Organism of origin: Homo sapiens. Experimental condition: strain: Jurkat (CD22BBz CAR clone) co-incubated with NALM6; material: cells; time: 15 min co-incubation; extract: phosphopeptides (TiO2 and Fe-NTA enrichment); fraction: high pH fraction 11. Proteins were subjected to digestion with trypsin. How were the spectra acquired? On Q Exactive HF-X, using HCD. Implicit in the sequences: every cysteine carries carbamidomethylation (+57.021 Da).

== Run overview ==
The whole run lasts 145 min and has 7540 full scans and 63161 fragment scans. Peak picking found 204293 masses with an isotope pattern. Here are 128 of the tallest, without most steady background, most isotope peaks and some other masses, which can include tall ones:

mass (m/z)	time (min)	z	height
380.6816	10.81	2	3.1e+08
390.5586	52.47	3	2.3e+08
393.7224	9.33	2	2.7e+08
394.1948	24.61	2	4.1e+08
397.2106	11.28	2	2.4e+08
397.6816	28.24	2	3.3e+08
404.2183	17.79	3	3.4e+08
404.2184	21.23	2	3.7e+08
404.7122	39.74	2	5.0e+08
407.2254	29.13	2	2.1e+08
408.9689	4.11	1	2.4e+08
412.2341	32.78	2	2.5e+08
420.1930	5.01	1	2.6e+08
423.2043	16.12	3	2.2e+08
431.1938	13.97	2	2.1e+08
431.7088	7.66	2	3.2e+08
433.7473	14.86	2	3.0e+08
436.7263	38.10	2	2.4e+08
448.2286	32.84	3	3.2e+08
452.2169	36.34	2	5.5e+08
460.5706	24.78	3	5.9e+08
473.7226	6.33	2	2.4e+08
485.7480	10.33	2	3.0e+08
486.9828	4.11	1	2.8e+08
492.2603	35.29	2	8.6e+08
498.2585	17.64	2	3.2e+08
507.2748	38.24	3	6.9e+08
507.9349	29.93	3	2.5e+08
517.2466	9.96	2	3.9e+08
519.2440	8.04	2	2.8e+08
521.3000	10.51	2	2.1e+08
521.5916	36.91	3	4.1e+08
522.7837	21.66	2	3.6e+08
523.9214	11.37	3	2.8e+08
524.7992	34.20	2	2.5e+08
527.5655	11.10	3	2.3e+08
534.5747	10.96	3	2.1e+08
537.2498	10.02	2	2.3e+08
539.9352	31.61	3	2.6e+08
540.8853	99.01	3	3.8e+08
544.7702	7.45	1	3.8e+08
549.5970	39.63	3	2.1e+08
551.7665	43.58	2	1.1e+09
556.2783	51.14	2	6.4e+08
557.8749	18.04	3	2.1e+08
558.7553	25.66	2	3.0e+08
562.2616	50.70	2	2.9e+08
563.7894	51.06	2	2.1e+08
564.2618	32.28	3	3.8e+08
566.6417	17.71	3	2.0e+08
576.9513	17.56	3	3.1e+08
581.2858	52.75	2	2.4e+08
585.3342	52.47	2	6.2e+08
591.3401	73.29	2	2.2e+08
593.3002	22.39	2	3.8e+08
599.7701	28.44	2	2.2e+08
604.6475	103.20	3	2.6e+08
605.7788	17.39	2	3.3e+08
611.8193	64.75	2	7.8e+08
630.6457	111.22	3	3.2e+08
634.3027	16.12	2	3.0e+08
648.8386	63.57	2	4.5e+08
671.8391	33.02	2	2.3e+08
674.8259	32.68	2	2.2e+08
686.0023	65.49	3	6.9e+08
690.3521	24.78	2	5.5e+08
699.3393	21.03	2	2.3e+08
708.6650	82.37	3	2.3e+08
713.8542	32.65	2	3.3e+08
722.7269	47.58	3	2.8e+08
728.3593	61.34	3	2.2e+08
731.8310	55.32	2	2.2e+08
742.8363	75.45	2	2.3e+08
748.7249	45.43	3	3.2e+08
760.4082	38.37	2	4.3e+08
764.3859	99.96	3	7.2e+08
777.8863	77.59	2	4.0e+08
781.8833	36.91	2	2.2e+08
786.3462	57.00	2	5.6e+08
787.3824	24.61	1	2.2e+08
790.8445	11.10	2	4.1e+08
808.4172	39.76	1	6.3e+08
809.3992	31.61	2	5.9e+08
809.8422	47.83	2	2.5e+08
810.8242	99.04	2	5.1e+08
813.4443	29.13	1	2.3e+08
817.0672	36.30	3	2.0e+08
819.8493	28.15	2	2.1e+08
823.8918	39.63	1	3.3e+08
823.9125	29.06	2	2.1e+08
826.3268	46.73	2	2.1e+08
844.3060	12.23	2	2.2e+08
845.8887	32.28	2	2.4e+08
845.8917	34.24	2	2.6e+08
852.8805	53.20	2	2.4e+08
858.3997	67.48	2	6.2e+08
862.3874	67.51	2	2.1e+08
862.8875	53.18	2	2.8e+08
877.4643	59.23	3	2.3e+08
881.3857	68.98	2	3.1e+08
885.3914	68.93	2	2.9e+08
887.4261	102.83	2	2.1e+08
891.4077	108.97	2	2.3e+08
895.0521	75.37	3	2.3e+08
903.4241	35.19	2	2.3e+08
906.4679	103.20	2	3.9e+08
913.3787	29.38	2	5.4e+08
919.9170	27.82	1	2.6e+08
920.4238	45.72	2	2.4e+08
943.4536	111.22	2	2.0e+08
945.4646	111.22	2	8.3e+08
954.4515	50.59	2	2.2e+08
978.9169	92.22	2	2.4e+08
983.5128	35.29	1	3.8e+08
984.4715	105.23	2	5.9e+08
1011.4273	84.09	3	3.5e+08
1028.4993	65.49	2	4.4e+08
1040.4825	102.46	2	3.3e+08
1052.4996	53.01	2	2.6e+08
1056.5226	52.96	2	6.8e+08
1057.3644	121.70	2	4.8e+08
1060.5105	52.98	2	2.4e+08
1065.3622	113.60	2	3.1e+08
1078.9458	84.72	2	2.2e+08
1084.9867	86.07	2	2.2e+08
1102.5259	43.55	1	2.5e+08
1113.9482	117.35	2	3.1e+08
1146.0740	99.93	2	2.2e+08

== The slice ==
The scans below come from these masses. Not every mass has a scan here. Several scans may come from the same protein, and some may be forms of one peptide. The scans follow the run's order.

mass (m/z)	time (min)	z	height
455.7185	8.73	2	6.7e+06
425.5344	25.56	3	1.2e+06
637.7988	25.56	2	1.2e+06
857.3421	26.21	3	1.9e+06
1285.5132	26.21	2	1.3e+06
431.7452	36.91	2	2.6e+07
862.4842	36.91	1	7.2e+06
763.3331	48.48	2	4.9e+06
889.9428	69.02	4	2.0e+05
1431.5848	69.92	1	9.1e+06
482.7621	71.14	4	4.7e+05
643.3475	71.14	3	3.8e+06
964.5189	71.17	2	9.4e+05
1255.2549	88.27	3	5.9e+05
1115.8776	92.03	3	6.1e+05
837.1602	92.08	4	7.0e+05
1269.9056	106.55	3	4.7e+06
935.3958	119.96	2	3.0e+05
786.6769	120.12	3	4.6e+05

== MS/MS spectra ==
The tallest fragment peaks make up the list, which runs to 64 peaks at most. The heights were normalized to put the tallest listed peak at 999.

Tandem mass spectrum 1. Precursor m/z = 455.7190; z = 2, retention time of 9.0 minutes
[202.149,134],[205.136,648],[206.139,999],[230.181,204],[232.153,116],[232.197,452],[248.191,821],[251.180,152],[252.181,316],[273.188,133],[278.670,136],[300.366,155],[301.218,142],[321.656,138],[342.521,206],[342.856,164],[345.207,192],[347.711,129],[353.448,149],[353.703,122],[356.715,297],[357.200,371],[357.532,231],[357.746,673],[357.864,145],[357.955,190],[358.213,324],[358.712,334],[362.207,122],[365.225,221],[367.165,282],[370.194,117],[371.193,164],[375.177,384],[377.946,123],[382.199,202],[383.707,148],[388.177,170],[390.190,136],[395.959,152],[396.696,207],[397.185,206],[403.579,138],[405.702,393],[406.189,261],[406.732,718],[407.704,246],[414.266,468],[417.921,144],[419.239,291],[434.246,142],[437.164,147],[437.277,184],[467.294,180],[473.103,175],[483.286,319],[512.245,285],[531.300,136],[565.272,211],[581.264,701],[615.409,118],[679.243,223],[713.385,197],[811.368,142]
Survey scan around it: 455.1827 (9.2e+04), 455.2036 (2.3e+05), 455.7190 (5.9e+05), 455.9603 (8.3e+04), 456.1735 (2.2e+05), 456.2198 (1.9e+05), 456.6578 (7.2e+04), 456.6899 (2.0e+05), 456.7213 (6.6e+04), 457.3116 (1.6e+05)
ID: unidentified

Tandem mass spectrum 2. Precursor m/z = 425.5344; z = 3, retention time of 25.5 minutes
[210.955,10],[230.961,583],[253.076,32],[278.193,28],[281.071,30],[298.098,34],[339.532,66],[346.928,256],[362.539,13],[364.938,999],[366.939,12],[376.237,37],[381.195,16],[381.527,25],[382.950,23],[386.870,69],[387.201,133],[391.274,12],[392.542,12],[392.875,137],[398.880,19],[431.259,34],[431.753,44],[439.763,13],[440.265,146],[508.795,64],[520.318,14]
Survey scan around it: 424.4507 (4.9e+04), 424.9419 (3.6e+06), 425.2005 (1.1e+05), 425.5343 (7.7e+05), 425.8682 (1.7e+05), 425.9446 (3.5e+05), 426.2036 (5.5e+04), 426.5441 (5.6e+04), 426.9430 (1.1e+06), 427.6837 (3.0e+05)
ID: CHQS(ph)R(+6)ELPR(+6) [95%]
Source protein: Phosphoprotein associated with glycosphingolipid-enriched microdomains 1 (PAG1, Q9NWQ8)
Peak assignments: y(2) 278.193; y(3) 391.274; y(4) 520.318; b(2) 298.098; y(6)-H3PO4(2+) 376.237; y(7)-H3PO4(2+) 440.265; y(8)-H3PO4(2+) 508.795; precursor-H3PO4(3+) 392.875

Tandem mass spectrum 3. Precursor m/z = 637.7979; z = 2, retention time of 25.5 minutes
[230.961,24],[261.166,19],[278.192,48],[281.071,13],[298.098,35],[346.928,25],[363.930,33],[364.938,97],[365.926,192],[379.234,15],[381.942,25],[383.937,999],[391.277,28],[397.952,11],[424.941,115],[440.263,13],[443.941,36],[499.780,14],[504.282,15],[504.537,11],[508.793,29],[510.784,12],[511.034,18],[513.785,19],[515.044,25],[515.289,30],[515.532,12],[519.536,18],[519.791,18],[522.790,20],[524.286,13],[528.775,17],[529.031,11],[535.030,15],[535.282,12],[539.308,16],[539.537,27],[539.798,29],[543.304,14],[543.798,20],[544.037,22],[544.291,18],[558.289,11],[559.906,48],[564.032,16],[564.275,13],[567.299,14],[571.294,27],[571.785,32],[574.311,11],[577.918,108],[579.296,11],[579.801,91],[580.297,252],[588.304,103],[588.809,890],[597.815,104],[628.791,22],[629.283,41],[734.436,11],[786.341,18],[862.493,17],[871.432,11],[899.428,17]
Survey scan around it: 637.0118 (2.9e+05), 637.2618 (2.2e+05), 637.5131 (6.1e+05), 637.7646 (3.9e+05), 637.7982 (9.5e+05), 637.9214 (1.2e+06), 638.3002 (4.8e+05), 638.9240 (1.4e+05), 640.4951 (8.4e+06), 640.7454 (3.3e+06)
The same neutral mass as scan 2, at another charge and at about the same time. The peaks in common include that scan's b(2), y(2) and y(3).
ID: CHQS(ph)R(+6)ELPR(+6) [65%]
Source protein: Phosphoprotein associated with glycosphingolipid-enriched microdomains 1 (PAG1, Q9NWQ8), if the peptide is right
Peak assignments: y(2) 278.192; y(3) 391.277; b(2) 298.098; y(2)-NH3 261.166; y(7)-H3PO4(2+) 440.263; y(8)-H3PO4(2+) 508.793; b(6)-H3PO4 786.341; b(7)-H3PO4 899.428; precursor-H3PO4(2+) 588.809; precursor-H2O(2+) 628.791; precursor-NH3(2+) 629.283

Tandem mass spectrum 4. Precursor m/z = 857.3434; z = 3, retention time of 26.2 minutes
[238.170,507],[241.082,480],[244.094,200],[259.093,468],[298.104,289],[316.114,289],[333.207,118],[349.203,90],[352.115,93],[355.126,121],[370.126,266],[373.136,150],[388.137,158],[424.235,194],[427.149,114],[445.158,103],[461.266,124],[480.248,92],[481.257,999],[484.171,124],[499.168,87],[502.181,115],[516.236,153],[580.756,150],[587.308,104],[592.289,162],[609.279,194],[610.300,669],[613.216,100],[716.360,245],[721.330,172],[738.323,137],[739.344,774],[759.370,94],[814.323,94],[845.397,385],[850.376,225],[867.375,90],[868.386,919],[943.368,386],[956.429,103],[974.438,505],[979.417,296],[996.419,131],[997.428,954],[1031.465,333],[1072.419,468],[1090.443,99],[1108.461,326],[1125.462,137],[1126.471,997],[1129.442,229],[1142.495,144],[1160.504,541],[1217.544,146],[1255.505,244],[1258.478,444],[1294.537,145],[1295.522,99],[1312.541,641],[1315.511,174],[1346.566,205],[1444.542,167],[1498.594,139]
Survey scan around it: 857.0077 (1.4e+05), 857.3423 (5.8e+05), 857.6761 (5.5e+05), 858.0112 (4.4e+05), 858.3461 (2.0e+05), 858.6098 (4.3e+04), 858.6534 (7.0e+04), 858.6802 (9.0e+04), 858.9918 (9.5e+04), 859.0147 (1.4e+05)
ID: K(+4)AEQGS(ph)EEEGEGEEEEEEGGESK(+4) [99%]
Source protein: ATP-binding cassette sub-family F member 1 (ABCF1, Q8NE71)
Peak assignments: y(2) 238.170; y(4) 424.235; y(5) 481.257; y(6) 610.300; y(7) 739.344; y(8) 868.386; y(9) 997.428; y(10) 1126.471; y(11) 1255.505; y(12) 1312.541; y(14) 1498.594; b(3) 333.207; b(4) 461.266; b(7) 814.323; b(8) 943.368; b(9) 1072.419; b(10) 1129.442; b(11) 1258.478; b(12) 1315.511; b(13) 1444.542; y(3)-H2O 349.203; y(6)-H2O 592.289; y(7)-H2O 721.330; y(8)-H2O 850.376; y(9)-H2O 979.417; y(10)-H2O 1108.461; y(12)-H2O 1294.537; y(12)-NH3 1295.522; b(6)-H3PO4 587.308; b(7)-H3PO4 716.360; b(8)-H3PO4 845.397; b(9)-H3PO4 974.438; b(10)-H3PO4 1031.465; b(10)-H3PO4(2+) 516.236; b(11)-H3PO4 1160.504; b(11)-H3PO4(2+) 580.756; b(13)-H3PO4 1346.566; internal-EE-H2O 241.082; internal-GEG 244.094; internal-EE 259.093; internal-EEG-H2O 298.104; internal-EEG 316.114; internal-EEE-H2O 370.126; internal-EGEG 373.136; internal-EEE 388.137; internal-EEEG 445.158

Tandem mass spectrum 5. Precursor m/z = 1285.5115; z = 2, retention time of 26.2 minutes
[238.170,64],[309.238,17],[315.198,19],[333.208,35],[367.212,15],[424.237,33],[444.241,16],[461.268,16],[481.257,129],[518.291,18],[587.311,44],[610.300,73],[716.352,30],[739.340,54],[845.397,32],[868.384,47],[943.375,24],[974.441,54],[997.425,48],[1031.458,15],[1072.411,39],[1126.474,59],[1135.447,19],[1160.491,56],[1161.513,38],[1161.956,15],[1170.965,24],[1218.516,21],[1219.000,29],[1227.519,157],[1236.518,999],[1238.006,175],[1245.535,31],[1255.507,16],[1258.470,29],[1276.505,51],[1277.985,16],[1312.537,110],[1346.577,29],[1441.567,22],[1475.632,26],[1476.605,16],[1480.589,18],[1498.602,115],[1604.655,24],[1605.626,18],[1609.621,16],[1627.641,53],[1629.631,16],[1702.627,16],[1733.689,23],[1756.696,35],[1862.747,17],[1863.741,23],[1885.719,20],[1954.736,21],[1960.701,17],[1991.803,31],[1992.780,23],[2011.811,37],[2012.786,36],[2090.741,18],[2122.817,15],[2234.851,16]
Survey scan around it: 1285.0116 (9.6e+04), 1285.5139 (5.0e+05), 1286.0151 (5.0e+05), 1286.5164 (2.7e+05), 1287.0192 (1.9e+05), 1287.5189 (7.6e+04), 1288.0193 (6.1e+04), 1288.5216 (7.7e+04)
Same neutral mass as scan 4, in a different charge state and at about the same time. The peaks in common include scan 4's y(6), y(7), y(8), y(9), y(10), y(11), y(12) and y(14).
ID: K(+4)AEQGS(ph)EEEGEGEEEEEEGGESK(+4) [99%]
Source protein: ATP-binding cassette sub-family F member 1 (ABCF1, Q8NE71)
Peak assignments: y(2) 238.170; y(3) 367.212; y(4) 424.237; y(5) 481.257; y(6) 610.300; y(7) 739.340; y(8) 868.384; y(9) 997.425; y(10) 1126.474; y(11) 1255.507; y(12) 1312.537; y(13) 1441.567; y(14) 1498.602; y(15) 1627.641; y(16) 1756.696; y(17) 1885.719; b(3) 333.208; b(4) 461.268; b(5) 518.291; b(8) 943.375; b(9) 1072.411; b(11) 1258.470; b(15) 1702.627; b(17) 1960.701; y(14)-H2O 1480.589; y(15)-H2O 1609.621; y(18)-H3PO4 1954.736; b(3)-H2O 315.198; b(4)-NH3 444.241; b(6)-H3PO4 587.311; b(7)-H3PO4 716.352; b(8)-H3PO4 845.397; b(9)-H3PO4 974.441; b(10)-H3PO4 1031.458; b(11)-H3PO4 1160.491; b(13)-H3PO4 1346.577; b(14)-H3PO4 1475.632; b(15)-H3PO4 1604.655; b(16)-H3PO4 1733.689; b(17)-H3PO4 1862.747; b(18)-H3PO4 1991.803; b(21)-H3PO4 2234.851; precursor-H3PO4(2+) 1236.518; precursor-H2O(2+) 1276.505; b(17)-H3PO4 M+1 1863.741

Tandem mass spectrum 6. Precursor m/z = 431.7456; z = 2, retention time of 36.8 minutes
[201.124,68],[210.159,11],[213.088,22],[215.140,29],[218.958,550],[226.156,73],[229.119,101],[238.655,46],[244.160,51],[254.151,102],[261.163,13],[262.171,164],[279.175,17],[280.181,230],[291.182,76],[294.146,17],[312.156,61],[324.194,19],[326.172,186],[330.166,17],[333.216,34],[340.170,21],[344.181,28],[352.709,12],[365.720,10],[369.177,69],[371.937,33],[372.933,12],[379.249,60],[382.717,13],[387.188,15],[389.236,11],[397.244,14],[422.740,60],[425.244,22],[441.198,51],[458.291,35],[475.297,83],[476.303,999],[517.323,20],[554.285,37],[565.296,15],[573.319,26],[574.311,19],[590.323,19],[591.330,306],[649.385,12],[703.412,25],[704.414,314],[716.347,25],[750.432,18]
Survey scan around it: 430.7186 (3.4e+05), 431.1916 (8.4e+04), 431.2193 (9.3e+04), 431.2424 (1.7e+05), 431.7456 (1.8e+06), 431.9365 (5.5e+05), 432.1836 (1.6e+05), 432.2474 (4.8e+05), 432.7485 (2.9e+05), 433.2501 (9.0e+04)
ID: GTLDPVEK(+4) [99%]
Source protein: Heat shock cognate 71 kDa protein (HSPA8, P11142)
Peak assignments: y(2) 280.181; y(3) 379.249; y(4) 476.303; y(4)(2+) 238.655; y(5) 591.330; y(6) 704.414; y(6)(2+) 352.709; b(4) 387.188; y(2)-H2O 262.171; y(4)-H2O 458.291; y(5)-H2O 573.319; b(3)-H2O 254.151; b(4)-H2O 369.177; b(6)-H2O 565.296; precursor-H2O(2+) 422.740; internal-LD-CO 201.124; internal-DP 213.088; internal-TL 215.140; internal-LD 229.119; internal-DPV 312.156; internal-LDP 326.172; internal-TLD 330.166; internal-LDPV 425.244; internal-DPVE 441.198

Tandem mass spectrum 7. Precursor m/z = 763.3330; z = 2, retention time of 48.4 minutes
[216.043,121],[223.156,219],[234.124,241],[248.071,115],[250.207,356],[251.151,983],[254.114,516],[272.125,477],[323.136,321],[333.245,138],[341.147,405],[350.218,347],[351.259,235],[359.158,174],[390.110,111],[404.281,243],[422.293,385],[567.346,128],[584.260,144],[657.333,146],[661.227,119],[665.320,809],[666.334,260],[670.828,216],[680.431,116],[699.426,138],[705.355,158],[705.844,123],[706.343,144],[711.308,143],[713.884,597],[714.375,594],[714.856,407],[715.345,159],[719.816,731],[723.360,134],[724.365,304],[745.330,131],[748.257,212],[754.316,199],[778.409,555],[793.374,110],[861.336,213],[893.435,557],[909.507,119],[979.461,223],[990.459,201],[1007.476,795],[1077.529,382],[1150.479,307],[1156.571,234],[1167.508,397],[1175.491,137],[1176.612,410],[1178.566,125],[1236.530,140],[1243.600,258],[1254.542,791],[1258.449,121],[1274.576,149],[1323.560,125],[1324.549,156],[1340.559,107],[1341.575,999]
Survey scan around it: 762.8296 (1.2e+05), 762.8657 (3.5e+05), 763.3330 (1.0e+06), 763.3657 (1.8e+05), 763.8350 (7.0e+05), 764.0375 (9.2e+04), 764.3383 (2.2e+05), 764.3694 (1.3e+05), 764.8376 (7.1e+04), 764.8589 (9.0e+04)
ID: SPSSCNDLYAT(ph)VK(+4) [95%]; else SPSSCNDLY(ph)ATVK(+4) [5%]
The site of the modification is ambiguous.
Source protein: Phosphoprotein associated with glycosphingolipid-enriched microdomains 1 (PAG1, Q9NWQ8)
Peak assignments for the leading candidate: y(2) 250.207; y(5) 665.320; y(6) 778.409; y(7) 893.435; y(8) 1007.476; y(9) 1167.508; y(9)(2+) 584.260; y(10) 1254.542; y(11) 1341.575; y(12)(2+) 719.816; b(3) 272.125; b(4) 359.158; b(7) 748.257; b(8) 861.336; y(3)-H3PO4 333.245; y(4)-H3PO4 404.281; y(5)-H3PO4 567.346; y(6)-H3PO4 680.431; y(8)-H3PO4 909.507; y(8)-NH3 990.459; y(9)-NH3 1150.479; y(10)-H3PO4 1156.571; y(10)-H2O 1236.530; y(11)-H3PO4 1243.600; y(11)-H2O 1323.560; y(11)-NH3 1324.549; y(12)-H3PO4(2+) 670.828; y(12)-NH3(2+) 711.308; b(3)-H2O 254.114; b(4)-H2O 341.147; b(11)-H2O 1258.449; internal-SC 248.071; internal-CND 390.110; internal-PSSCND 661.227

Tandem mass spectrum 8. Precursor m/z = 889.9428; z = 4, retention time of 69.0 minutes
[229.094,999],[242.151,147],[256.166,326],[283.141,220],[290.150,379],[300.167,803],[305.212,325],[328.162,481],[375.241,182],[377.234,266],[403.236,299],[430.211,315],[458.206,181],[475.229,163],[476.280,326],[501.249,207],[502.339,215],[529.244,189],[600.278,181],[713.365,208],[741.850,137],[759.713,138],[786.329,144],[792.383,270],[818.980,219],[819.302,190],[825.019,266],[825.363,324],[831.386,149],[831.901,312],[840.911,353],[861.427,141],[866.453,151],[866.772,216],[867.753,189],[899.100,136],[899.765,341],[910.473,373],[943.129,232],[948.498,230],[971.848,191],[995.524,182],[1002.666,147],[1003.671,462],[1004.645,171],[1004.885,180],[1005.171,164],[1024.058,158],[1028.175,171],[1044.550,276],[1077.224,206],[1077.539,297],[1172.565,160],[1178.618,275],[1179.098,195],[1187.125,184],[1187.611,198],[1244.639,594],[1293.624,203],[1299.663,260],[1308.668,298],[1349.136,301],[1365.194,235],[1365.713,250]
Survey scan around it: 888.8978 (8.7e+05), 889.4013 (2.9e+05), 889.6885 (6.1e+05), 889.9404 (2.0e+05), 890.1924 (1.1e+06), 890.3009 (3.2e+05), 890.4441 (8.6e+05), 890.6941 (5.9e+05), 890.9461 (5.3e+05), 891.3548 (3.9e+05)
ID: GGNVFAALIQDQS(ph)EEEEEEEK(+4)HPPK(+4)PAK(+4)PEK(+4) [90%]
Source protein: ATP-binding cassette sub-family F member 1 (ABCF1, Q8NE71)
Peak assignments: y(3) 377.234; y(9) 1003.671; y(9)(2+) 502.339; y(17)(2+) 1024.058; y(21)(2+) 1293.624; y(23)(3+) 943.129; y(26)(3+) 1028.175; b(3) 229.094; b(4) 328.162; b(5) 475.229; y(20)-H3PO4(2+) 1187.125; y(21)-H3PO4(2+) 1244.639; y(22)-H3PO4(2+) 1308.668; y(22)-NH3(2+) 1349.136; y(23)-H3PO4(2+) 1365.194; b(5)-NH3 458.206; b(6)-NH3 529.244; b(7)-NH3 600.278; b(8)-NH3 713.365; a(4) 300.167; internal-AAL 256.166; internal-FAA 290.150; internal-FAAL 403.236

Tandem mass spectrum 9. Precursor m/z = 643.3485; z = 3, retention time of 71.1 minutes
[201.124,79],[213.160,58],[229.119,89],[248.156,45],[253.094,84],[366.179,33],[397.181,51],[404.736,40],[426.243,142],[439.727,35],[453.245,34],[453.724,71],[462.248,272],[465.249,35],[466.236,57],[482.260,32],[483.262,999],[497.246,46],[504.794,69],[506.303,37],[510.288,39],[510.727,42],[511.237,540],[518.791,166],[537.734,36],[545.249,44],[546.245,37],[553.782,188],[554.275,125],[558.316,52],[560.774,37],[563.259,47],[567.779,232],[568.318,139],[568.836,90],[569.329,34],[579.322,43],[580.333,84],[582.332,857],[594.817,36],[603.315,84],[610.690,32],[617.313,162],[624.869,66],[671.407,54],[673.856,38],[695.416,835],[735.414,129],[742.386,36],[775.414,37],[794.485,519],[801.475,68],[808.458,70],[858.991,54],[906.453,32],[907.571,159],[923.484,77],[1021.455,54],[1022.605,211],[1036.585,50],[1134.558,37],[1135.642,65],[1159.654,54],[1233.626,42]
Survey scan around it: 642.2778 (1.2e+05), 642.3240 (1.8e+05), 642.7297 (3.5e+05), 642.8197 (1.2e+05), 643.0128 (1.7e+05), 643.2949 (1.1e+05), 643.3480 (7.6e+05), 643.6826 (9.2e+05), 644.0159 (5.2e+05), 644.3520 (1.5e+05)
ID: LDK(+4)S(ph)QIHDIVLVGGSTR(+6) [99%]
Source protein: Heat shock cognate 71 kDa protein (HSPA8, P11142)
Peak assignments: y(4) 426.243; y(5) 483.262; y(6) 582.332; y(7) 695.416; y(8) 794.485; y(9) 907.571; y(10) 1022.605; y(11) 1159.654; y(11)(2+) 580.333; b(2) 229.119; b(7)(2+) 453.724; b(8)(2+) 511.237; b(9) 1134.558; b(9)(2+) 567.779; b(10) 1233.626; b(10)(2+) 617.313; b(11)(2+) 673.856; y(5)-H2O 465.249; y(5)-NH3 466.236; y(14)-H3PO4(2+) 735.414; y(15)-H3PO4(2+) 801.475; y(16)-H3PO4(2+) 858.991; b(5)-H3PO4 558.316; b(6)-H3PO4 671.407; b(7)-H3PO4 808.458; b(7)-H3PO4(2+) 404.736; b(8)-H3PO4 923.484; b(8)-H3PO4(2+) 462.248; b(9)-H3PO4 1036.585; b(9)-H3PO4(2+) 518.791; b(10)-H3PO4 1135.642; b(11)-H3PO4(2+) 624.869; a(2) 201.124; precursor-H3PO4(3+) 610.690; internal-IV 213.160; internal-DK(+4) 248.156; internal-HD 253.094; internal-IHD 366.179

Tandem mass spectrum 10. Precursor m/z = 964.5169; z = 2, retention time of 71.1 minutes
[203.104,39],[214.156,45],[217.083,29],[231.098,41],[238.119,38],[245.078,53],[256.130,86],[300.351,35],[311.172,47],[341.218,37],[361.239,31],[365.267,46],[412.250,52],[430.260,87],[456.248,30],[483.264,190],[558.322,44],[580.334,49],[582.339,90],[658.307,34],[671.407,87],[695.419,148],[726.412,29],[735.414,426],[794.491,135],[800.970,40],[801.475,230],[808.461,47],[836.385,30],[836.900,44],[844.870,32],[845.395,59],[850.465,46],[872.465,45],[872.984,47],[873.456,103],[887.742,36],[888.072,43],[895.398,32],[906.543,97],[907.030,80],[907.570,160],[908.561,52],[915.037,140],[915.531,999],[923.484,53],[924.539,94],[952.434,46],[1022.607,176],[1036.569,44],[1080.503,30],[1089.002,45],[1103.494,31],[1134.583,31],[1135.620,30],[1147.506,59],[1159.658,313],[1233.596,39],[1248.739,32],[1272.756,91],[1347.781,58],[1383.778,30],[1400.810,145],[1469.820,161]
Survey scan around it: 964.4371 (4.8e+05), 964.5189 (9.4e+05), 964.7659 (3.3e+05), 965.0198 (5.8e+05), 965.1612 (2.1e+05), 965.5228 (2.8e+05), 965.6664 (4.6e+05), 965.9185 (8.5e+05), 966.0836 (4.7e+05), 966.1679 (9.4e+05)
The same neutral mass as scan 9, in a different charge state and at about the same time. Recurring here: that scan's y(5), y(6), y(7), y(8), y(9), y(10), y(11) and y(11)(2+).
ID: LDK(+4)S(ph)QIHDIVLVGGSTR(+6) [99%]
Source protein: Heat shock cognate 71 kDa protein (HSPA8, P11142)
Peak assignments: y(5) 483.264; y(6) 582.339; y(7) 695.419; y(8) 794.491; y(9) 907.570; y(10) 1022.607; y(11) 1159.658; y(11)(2+) 580.334; y(12) 1272.756; y(13) 1400.810; y(15)(2+) 850.465; b(3) 361.239; y(13)-NH3 1383.778; y(14)-H3PO4 1469.820; y(14)-H3PO4(2+) 735.414; y(15)-H3PO4(2+) 801.475; b(4)-H3PO4 430.260; b(5)-H3PO4 558.322; b(6)-H3PO4 671.407; b(7)-H3PO4 808.461; b(8)-H3PO4 923.484; b(9)-H3PO4 1036.569; b(11)-H3PO4 1248.739; b(12)-H3PO4 1347.781; precursor-H3PO4(2+) 915.531

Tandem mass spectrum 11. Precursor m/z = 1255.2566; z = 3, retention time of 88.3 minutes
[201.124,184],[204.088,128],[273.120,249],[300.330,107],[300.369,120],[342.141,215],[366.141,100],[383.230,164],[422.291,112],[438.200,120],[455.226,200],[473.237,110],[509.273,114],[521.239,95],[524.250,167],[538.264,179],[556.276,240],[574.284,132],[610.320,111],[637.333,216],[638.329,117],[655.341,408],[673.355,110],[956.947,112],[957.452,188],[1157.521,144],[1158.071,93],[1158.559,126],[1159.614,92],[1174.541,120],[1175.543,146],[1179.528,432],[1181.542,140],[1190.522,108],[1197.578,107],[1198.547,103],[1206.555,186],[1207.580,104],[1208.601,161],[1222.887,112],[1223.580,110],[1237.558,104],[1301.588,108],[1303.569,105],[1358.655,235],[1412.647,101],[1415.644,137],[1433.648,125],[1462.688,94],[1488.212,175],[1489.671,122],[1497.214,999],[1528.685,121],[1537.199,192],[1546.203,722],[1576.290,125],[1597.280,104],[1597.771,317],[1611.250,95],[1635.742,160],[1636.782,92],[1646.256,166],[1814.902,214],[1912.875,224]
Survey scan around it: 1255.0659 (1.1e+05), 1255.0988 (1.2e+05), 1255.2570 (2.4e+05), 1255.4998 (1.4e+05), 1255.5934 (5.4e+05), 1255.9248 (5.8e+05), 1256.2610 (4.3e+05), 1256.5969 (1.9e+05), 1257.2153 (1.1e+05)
ID: SGQSLTVPESTYTSIQGDPQR(+6)S(ph)PSSCNDLYATVK(+4) [80%]
Source protein: Phosphoprotein associated with glycosphingolipid-enriched microdomains 1 (PAG1, Q9NWQ8), if the peptide is right
Peak assignments: y(4) 422.291; y(12) 1358.655; y(16) 1912.875; y(16)(2+) 956.947; y(27)(2+) 1546.203; y(29)(2+) 1646.256; b(3) 273.120; b(5) 473.237; b(6) 574.284; b(7) 673.355; y(16)-H3PO4 1814.902; y(21)-H3PO4(2+) 1158.071; y(21)-NH3(2+) 1198.547; y(22)-H3PO4(2+) 1208.601; y(27)-H3PO4(2+) 1497.214; y(27)-H2O(2+) 1537.199; y(29)-H3PO4(2+) 1597.280; b(4)-H2O 342.141; b(5)-H2O 455.226; b(6)-H2O 556.276; b(7)-H2O 655.341; internal-SL 201.124; y(16)(2+) M+1 957.452; y(29)-H3PO4(2+) M+1 1597.771

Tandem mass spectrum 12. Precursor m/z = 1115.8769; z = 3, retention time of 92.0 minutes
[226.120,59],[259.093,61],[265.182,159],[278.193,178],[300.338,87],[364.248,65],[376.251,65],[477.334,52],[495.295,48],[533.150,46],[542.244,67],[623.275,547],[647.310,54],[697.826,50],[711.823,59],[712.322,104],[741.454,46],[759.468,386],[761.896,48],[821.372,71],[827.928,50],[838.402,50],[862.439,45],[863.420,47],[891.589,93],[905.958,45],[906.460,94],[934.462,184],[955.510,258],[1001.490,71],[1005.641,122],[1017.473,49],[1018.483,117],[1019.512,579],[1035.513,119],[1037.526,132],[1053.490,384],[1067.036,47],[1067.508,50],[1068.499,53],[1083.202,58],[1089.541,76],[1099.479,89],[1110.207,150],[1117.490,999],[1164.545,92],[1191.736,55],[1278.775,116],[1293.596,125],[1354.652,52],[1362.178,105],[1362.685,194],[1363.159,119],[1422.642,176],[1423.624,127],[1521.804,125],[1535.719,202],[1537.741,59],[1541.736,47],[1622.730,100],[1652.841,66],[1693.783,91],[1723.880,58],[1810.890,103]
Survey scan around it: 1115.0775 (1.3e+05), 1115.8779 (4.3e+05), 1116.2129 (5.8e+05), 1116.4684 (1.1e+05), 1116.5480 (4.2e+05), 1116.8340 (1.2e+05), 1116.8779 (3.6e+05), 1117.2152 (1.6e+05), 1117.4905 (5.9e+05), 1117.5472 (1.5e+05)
ID: SR(+6)EEDPTLTEEEISAMY(ph)SSVNK(+4)PGQLVNK(+4) [98%]
Source protein: Phosphoprotein associated with glycosphingolipid-enriched microdomains 1 (PAG1, Q9NWQ8)
Peak assignments: y(2) 265.182; y(3) 364.248; y(4) 477.334; y(7) 759.468; y(8) 891.589; y(9) 1005.641; y(11) 1191.736; y(12) 1278.775; y(13) 1521.804; y(14) 1652.841; y(15) 1723.880; y(15)(2+) 862.439; y(16) 1810.890; y(16)(2+) 905.958; y(24)(2+) 1362.178; b(5) 623.275; b(7) 821.372; b(8) 934.462; b(9) 1035.513; b(10) 1164.545; b(11) 1293.596; b(11)(2+) 647.310; b(12) 1422.642; b(12)(2+) 711.823; b(13) 1535.719; b(14) 1622.730; b(15) 1693.783; b(9)-NH3 1018.483; b(15)-H2O(2+) 838.402; a(8) 906.460; precursor-H3PO4(3+) 1083.202; precursor-NH3(3+) 1110.207; internal-EE 259.093; internal-PGQLV 495.295; internal-SAMY(ph) 533.150; y(24)(2+) M+1 1362.685

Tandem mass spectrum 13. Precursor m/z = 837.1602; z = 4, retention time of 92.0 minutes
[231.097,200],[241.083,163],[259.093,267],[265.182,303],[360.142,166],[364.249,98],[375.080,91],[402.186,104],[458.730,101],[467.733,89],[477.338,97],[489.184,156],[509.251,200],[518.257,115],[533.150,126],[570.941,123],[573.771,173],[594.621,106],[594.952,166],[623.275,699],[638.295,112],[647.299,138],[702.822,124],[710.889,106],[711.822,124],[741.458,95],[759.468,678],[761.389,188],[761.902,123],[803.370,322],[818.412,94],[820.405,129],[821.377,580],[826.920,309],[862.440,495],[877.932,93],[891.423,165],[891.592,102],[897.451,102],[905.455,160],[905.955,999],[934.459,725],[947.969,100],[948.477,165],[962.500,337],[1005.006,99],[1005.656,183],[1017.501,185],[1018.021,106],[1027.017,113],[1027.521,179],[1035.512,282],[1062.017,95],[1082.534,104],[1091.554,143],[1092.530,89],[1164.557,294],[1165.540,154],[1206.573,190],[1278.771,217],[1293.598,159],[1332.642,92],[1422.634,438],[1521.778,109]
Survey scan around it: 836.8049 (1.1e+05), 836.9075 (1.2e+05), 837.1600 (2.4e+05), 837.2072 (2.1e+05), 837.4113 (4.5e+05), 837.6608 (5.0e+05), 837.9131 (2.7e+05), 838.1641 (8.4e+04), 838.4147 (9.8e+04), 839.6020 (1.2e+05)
The same neutral mass as scan 12, in a different charge state and at about the same time. The peaks in common include that scan's y(3), y(4), y(7), y(8), y(12), y(13), y(15)(2+) and y(16)(2+).
ID: SR(+6)EEDPTLTEEEISAMY(ph)SSVNK(+4)PGQLVNK(+4) [98%]
Source protein: Phosphoprotein associated with glycosphingolipid-enriched microdomains 1 (PAG1, Q9NWQ8)
Peak assignments: y(2) 265.182; y(3) 364.249; y(4) 477.338; y(7) 759.468; y(8) 891.592; y(12) 1278.771; y(13) 1521.778; y(14)(2+) 826.920; y(15)(2+) 862.440; y(16)(2+) 905.955; y(17)(2+) 962.500; y(18)(2+) 1027.017; y(19)(2+) 1091.554; y(21)(2+) 1206.573; b(5) 623.275; b(7) 821.377; b(8) 934.459; b(8)(2+) 467.733; b(9) 1035.512; b(9)(2+) 518.257; b(10) 1164.557; b(11) 1293.598; b(11)(2+) 647.299; b(12) 1422.634; b(12)(2+) 711.822; y(14)-NH3(2+) 818.412; y(16)-NH3(2+) 897.451; y(18)-H2O(2+) 1018.021; y(19)-H2O(2+) 1082.534; b(7)-H2O 803.370; b(7)-H2O(2+) 402.186; b(8)-H2O(2+) 458.730; b(9)-H2O 1017.501; b(9)-H2O(2+) 509.251; b(10)-H2O(2+) 573.771; b(11)-H2O(2+) 638.295; b(12)-H2O(2+) 702.822; internal-TE 231.097; internal-EE-H2O 241.083; internal-EE 259.093; internal-TEE 360.142; internal-MY(ph) 375.080; internal-TEEE 489.184; internal-SAMY(ph) 533.150; y(18)(2+) M+1 1027.521

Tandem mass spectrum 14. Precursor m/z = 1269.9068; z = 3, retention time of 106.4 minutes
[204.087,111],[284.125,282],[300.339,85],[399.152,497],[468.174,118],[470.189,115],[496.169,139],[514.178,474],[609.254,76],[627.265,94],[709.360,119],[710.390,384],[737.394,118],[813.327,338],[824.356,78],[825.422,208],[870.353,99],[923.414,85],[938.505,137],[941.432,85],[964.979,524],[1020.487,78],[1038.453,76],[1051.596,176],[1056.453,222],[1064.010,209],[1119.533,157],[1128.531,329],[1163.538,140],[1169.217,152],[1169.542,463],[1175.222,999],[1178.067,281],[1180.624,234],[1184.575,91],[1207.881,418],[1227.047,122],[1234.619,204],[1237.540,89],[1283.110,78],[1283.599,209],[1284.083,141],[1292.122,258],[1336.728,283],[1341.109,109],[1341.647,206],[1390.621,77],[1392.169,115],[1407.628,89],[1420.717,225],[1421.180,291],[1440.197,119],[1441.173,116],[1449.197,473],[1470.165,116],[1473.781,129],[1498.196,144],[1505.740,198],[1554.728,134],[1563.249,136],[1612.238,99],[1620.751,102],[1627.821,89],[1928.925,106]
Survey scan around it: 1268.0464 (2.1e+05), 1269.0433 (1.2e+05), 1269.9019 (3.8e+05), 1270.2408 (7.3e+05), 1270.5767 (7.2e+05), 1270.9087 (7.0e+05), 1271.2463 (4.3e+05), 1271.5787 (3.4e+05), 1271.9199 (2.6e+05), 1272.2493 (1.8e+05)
ID: ADPGEDDLGGTVDIVES(ph)EPENDHGVELLDQNSSIR(+6) [99%]
Source protein: Zinc finger Y-chromosomal protein (ZFY, P08048) (or a close relative)
Peak assignments: y(6) 710.390; y(7) 825.422; y(8) 938.505; y(9) 1051.596; y(10) 1180.624; y(12) 1336.728; y(13) 1473.781; y(13)(2+) 737.394; y(17) 1928.925; y(17)(2+) 964.979; y(21)(2+) 1227.047; y(22)(2+) 1283.599; y(23)(2+) 1341.109; y(24)(2+) 1390.621; y(25)(2+) 1441.173; y(27)(2+) 1498.196; y(28)(2+) 1554.728; y(29)(2+) 1612.238; y(33)(3+) 1207.881; b(3) 284.125; b(5) 470.189; b(8) 813.327; b(9) 870.353; y(18)-H2O(2+) 1020.487; y(19)-H3PO4(2+) 1064.010; y(20)-H3PO4(2+) 1128.531; y(21)-H3PO4(2+) 1178.067; y(22)-H3PO4(2+) 1234.619; y(23)-H3PO4(2+) 1292.122; y(24)-H3PO4(2+) 1341.647; y(25)-H3PO4(2+) 1392.169; y(27)-H3PO4(2+) 1449.197; y(28)-H3PO4(2+) 1505.740; y(29)-H3PO4(2+) 1563.249; y(30)-H3PO4(2+) 1620.751; internal-DPGE 399.152; internal-PGEDD 514.178; internal-PGEDDL 627.265

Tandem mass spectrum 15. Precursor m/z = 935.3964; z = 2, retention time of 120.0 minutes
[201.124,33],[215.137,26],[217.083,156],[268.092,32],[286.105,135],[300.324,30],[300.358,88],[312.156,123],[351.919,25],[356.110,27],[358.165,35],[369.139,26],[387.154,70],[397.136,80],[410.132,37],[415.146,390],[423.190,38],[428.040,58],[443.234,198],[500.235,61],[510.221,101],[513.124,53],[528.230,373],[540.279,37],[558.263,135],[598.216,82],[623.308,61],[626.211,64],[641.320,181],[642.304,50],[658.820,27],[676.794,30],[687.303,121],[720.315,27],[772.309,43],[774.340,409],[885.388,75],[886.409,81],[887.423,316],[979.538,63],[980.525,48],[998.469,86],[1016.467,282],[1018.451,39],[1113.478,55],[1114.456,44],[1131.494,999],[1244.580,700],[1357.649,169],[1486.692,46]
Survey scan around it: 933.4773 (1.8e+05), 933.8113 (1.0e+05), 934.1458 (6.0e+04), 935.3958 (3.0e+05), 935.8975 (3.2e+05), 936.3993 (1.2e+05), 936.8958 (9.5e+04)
ID: SES(ph)ELIDELSEDFDR(+6) [95%]; else S(ph)ESELIDELSEDFDR(+6) [5%]
The site of the modification is ambiguous.
Source protein: Calpastatin (CAST, P20810)
Peak assignments for the leading candidate: y(3) 443.234; y(4) 558.263; y(5) 687.303; y(6) 774.340; y(7) 887.423; y(8) 1016.467; y(9) 1131.494; y(10) 1244.580; y(11) 1357.649; y(12) 1486.692; b(2) 217.083; b(4) 513.124; b(5) 626.211; y(9)-H2O 1113.478; y(9)-NH3 1114.456; b(3)-H3PO4 286.105; b(4)-H3PO4 415.146; b(5)-H3PO4 528.230; b(6)-H3PO4 641.320; b(8)-H3PO4 885.388; b(9)-H3PO4 998.469; a(5) 598.216; precursor-H3PO4(2+) 886.409; internal-LS 201.124; internal-IDE 358.165; internal-S(ph)EL 410.132

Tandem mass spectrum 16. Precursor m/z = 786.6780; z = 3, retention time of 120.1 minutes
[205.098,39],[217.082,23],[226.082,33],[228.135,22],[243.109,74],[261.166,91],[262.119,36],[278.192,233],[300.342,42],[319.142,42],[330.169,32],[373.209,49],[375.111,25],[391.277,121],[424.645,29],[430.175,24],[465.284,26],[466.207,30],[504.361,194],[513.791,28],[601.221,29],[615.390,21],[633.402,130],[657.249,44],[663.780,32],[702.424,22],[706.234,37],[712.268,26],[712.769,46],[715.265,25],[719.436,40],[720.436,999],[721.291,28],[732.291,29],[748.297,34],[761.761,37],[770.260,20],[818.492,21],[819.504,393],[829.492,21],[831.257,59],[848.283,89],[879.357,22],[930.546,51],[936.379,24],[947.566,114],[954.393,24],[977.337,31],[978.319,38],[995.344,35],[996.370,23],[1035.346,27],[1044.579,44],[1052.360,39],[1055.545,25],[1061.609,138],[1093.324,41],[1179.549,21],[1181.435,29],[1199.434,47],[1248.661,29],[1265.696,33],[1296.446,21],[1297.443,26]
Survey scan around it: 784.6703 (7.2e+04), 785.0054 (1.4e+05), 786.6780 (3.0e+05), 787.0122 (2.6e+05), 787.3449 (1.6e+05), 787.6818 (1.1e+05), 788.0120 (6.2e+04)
ID: CS(ph)SQHS(ph)VFGFNQVSELLPR(+6) [45%]; else CSS(ph)QHS(ph)VFGFNQVSELLPR(+6) [40%]; else CS(ph)S(ph)QHSVFGFNQVSELLPR(+6) [10%]
The site of the modification is ambiguous.
Source protein: Pecanex-like protein 3 (PCNX3, Q9H6A9)
Peak assignments for the leading candidate: y(2) 278.192; y(3) 391.277; y(4) 504.361; y(5) 633.402; y(6) 720.436; y(7) 819.504; y(8) 947.566; y(9) 1061.609; y(11) 1265.696; b(8) 1093.324; b(11)(2+) 706.234; b(12)(2+) 770.260; y(2)-NH3 261.166; y(5)-H2O 615.390; y(6)-H2O 702.424; y(8)-H2O(2+) 465.284; y(9)-NH3 1044.579; y(11)-NH3 1248.661; b(6)-H3PO4(2+) 375.111; b(7)-H3PO4 848.283; b(7)-H3PO4(2+) 424.645; b(8)-H3PO4 995.344; b(9)-H3PO4 1052.360; b(10)-H3PO4 1199.434; b(11)-H3PO4(2+) 657.249; internal-FG 205.098; internal-SE 217.082; internal-QV 228.135; internal-NQ 243.109; internal-FN 262.119; internal-GFN 319.142; internal-SEL 330.169; internal-FGFN 466.207

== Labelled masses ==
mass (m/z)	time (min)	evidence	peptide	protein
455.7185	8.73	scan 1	unknown	-
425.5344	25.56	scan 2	CHQS(ph)R(+6)ELPR(+6)	PAG1
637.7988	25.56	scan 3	CHQS(ph)R(+6)ELPR(+6) (uncertain)	PAG1, if the peptide is right
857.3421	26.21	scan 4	K(+4)AEQGS(ph)EEEGEGEEEEEEGGESK(+4)	ABCF1
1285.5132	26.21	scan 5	K(+4)AEQGS(ph)EEEGEGEEEEEEGGESK(+4)	ABCF1
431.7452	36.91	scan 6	GTLDPVEK(+4)	HSPA8
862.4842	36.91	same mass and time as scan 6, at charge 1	GTLDPVEK(+4)	HSPA8
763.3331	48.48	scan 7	SPSSCNDLYAT(ph)VK(+4) (site uncertain)	PAG1
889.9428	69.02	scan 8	GGNVFAALIQDQS(ph)EEEEEEEK(+4)HPPK(+4)PAK(+4)PEK(+4)	ABCF1
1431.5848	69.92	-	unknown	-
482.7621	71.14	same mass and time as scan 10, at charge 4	LDK(+4)S(ph)QIHDIVLVGGSTR(+6)	HSPA8
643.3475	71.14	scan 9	LDK(+4)S(ph)QIHDIVLVGGSTR(+6)	HSPA8
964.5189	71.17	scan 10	LDK(+4)S(ph)QIHDIVLVGGSTR(+6)	HSPA8
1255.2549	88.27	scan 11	SGQSLTVPESTYTSIQGDPQR(+6)S(ph)PSSCNDLYATVK(+4) (uncertain)	PAG1, if the peptide is right
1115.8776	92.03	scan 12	SR(+6)EEDPTLTEEEISAMY(ph)SSVNK(+4)PGQLVNK(+4)	PAG1
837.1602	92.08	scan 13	SR(+6)EEDPTLTEEEISAMY(ph)SSVNK(+4)PGQLVNK(+4)	PAG1
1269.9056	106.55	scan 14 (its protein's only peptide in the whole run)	ADPGEDDLGGTVDIVES(ph)EPENDHGVELLDQNSSIR(+6)	ZFY (or a close relative) (rests on one peptide)
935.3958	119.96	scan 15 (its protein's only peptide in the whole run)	SES(ph)ELIDELSEDFDR(+6) (site uncertain)	CAST (rests on one peptide)
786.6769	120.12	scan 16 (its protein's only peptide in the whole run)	CS(ph)SQHS(ph)VFGFNQVSELLPR(+6) (site uncertain)	PCNX3 (rests on one peptide)

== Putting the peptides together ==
- Scans 2, 7, 12 and 13: 3 peptides of Phosphoprotein associated with glycosphingolipid-enriched microdomains 1 (PAG1, Q9NWQ8). These scans cover residues 127-135, 301-329 and 351-363 of its 432 residues. Scans 3 and 11 may belong here too.
- Scans 4, 5 and 8: 2 peptides of ATP-binding cassette sub-family F member 1 (ABCF1, Q8NE71). These scans cover residues 128-158 and 223-245 of its 845 residues.
- Scans 6, 9 and 10: 2 peptides of Heat shock cognate 71 kDa protein (HSPA8, P11142). These scans cover residues 312-319 and 326-342 of its 646 residues.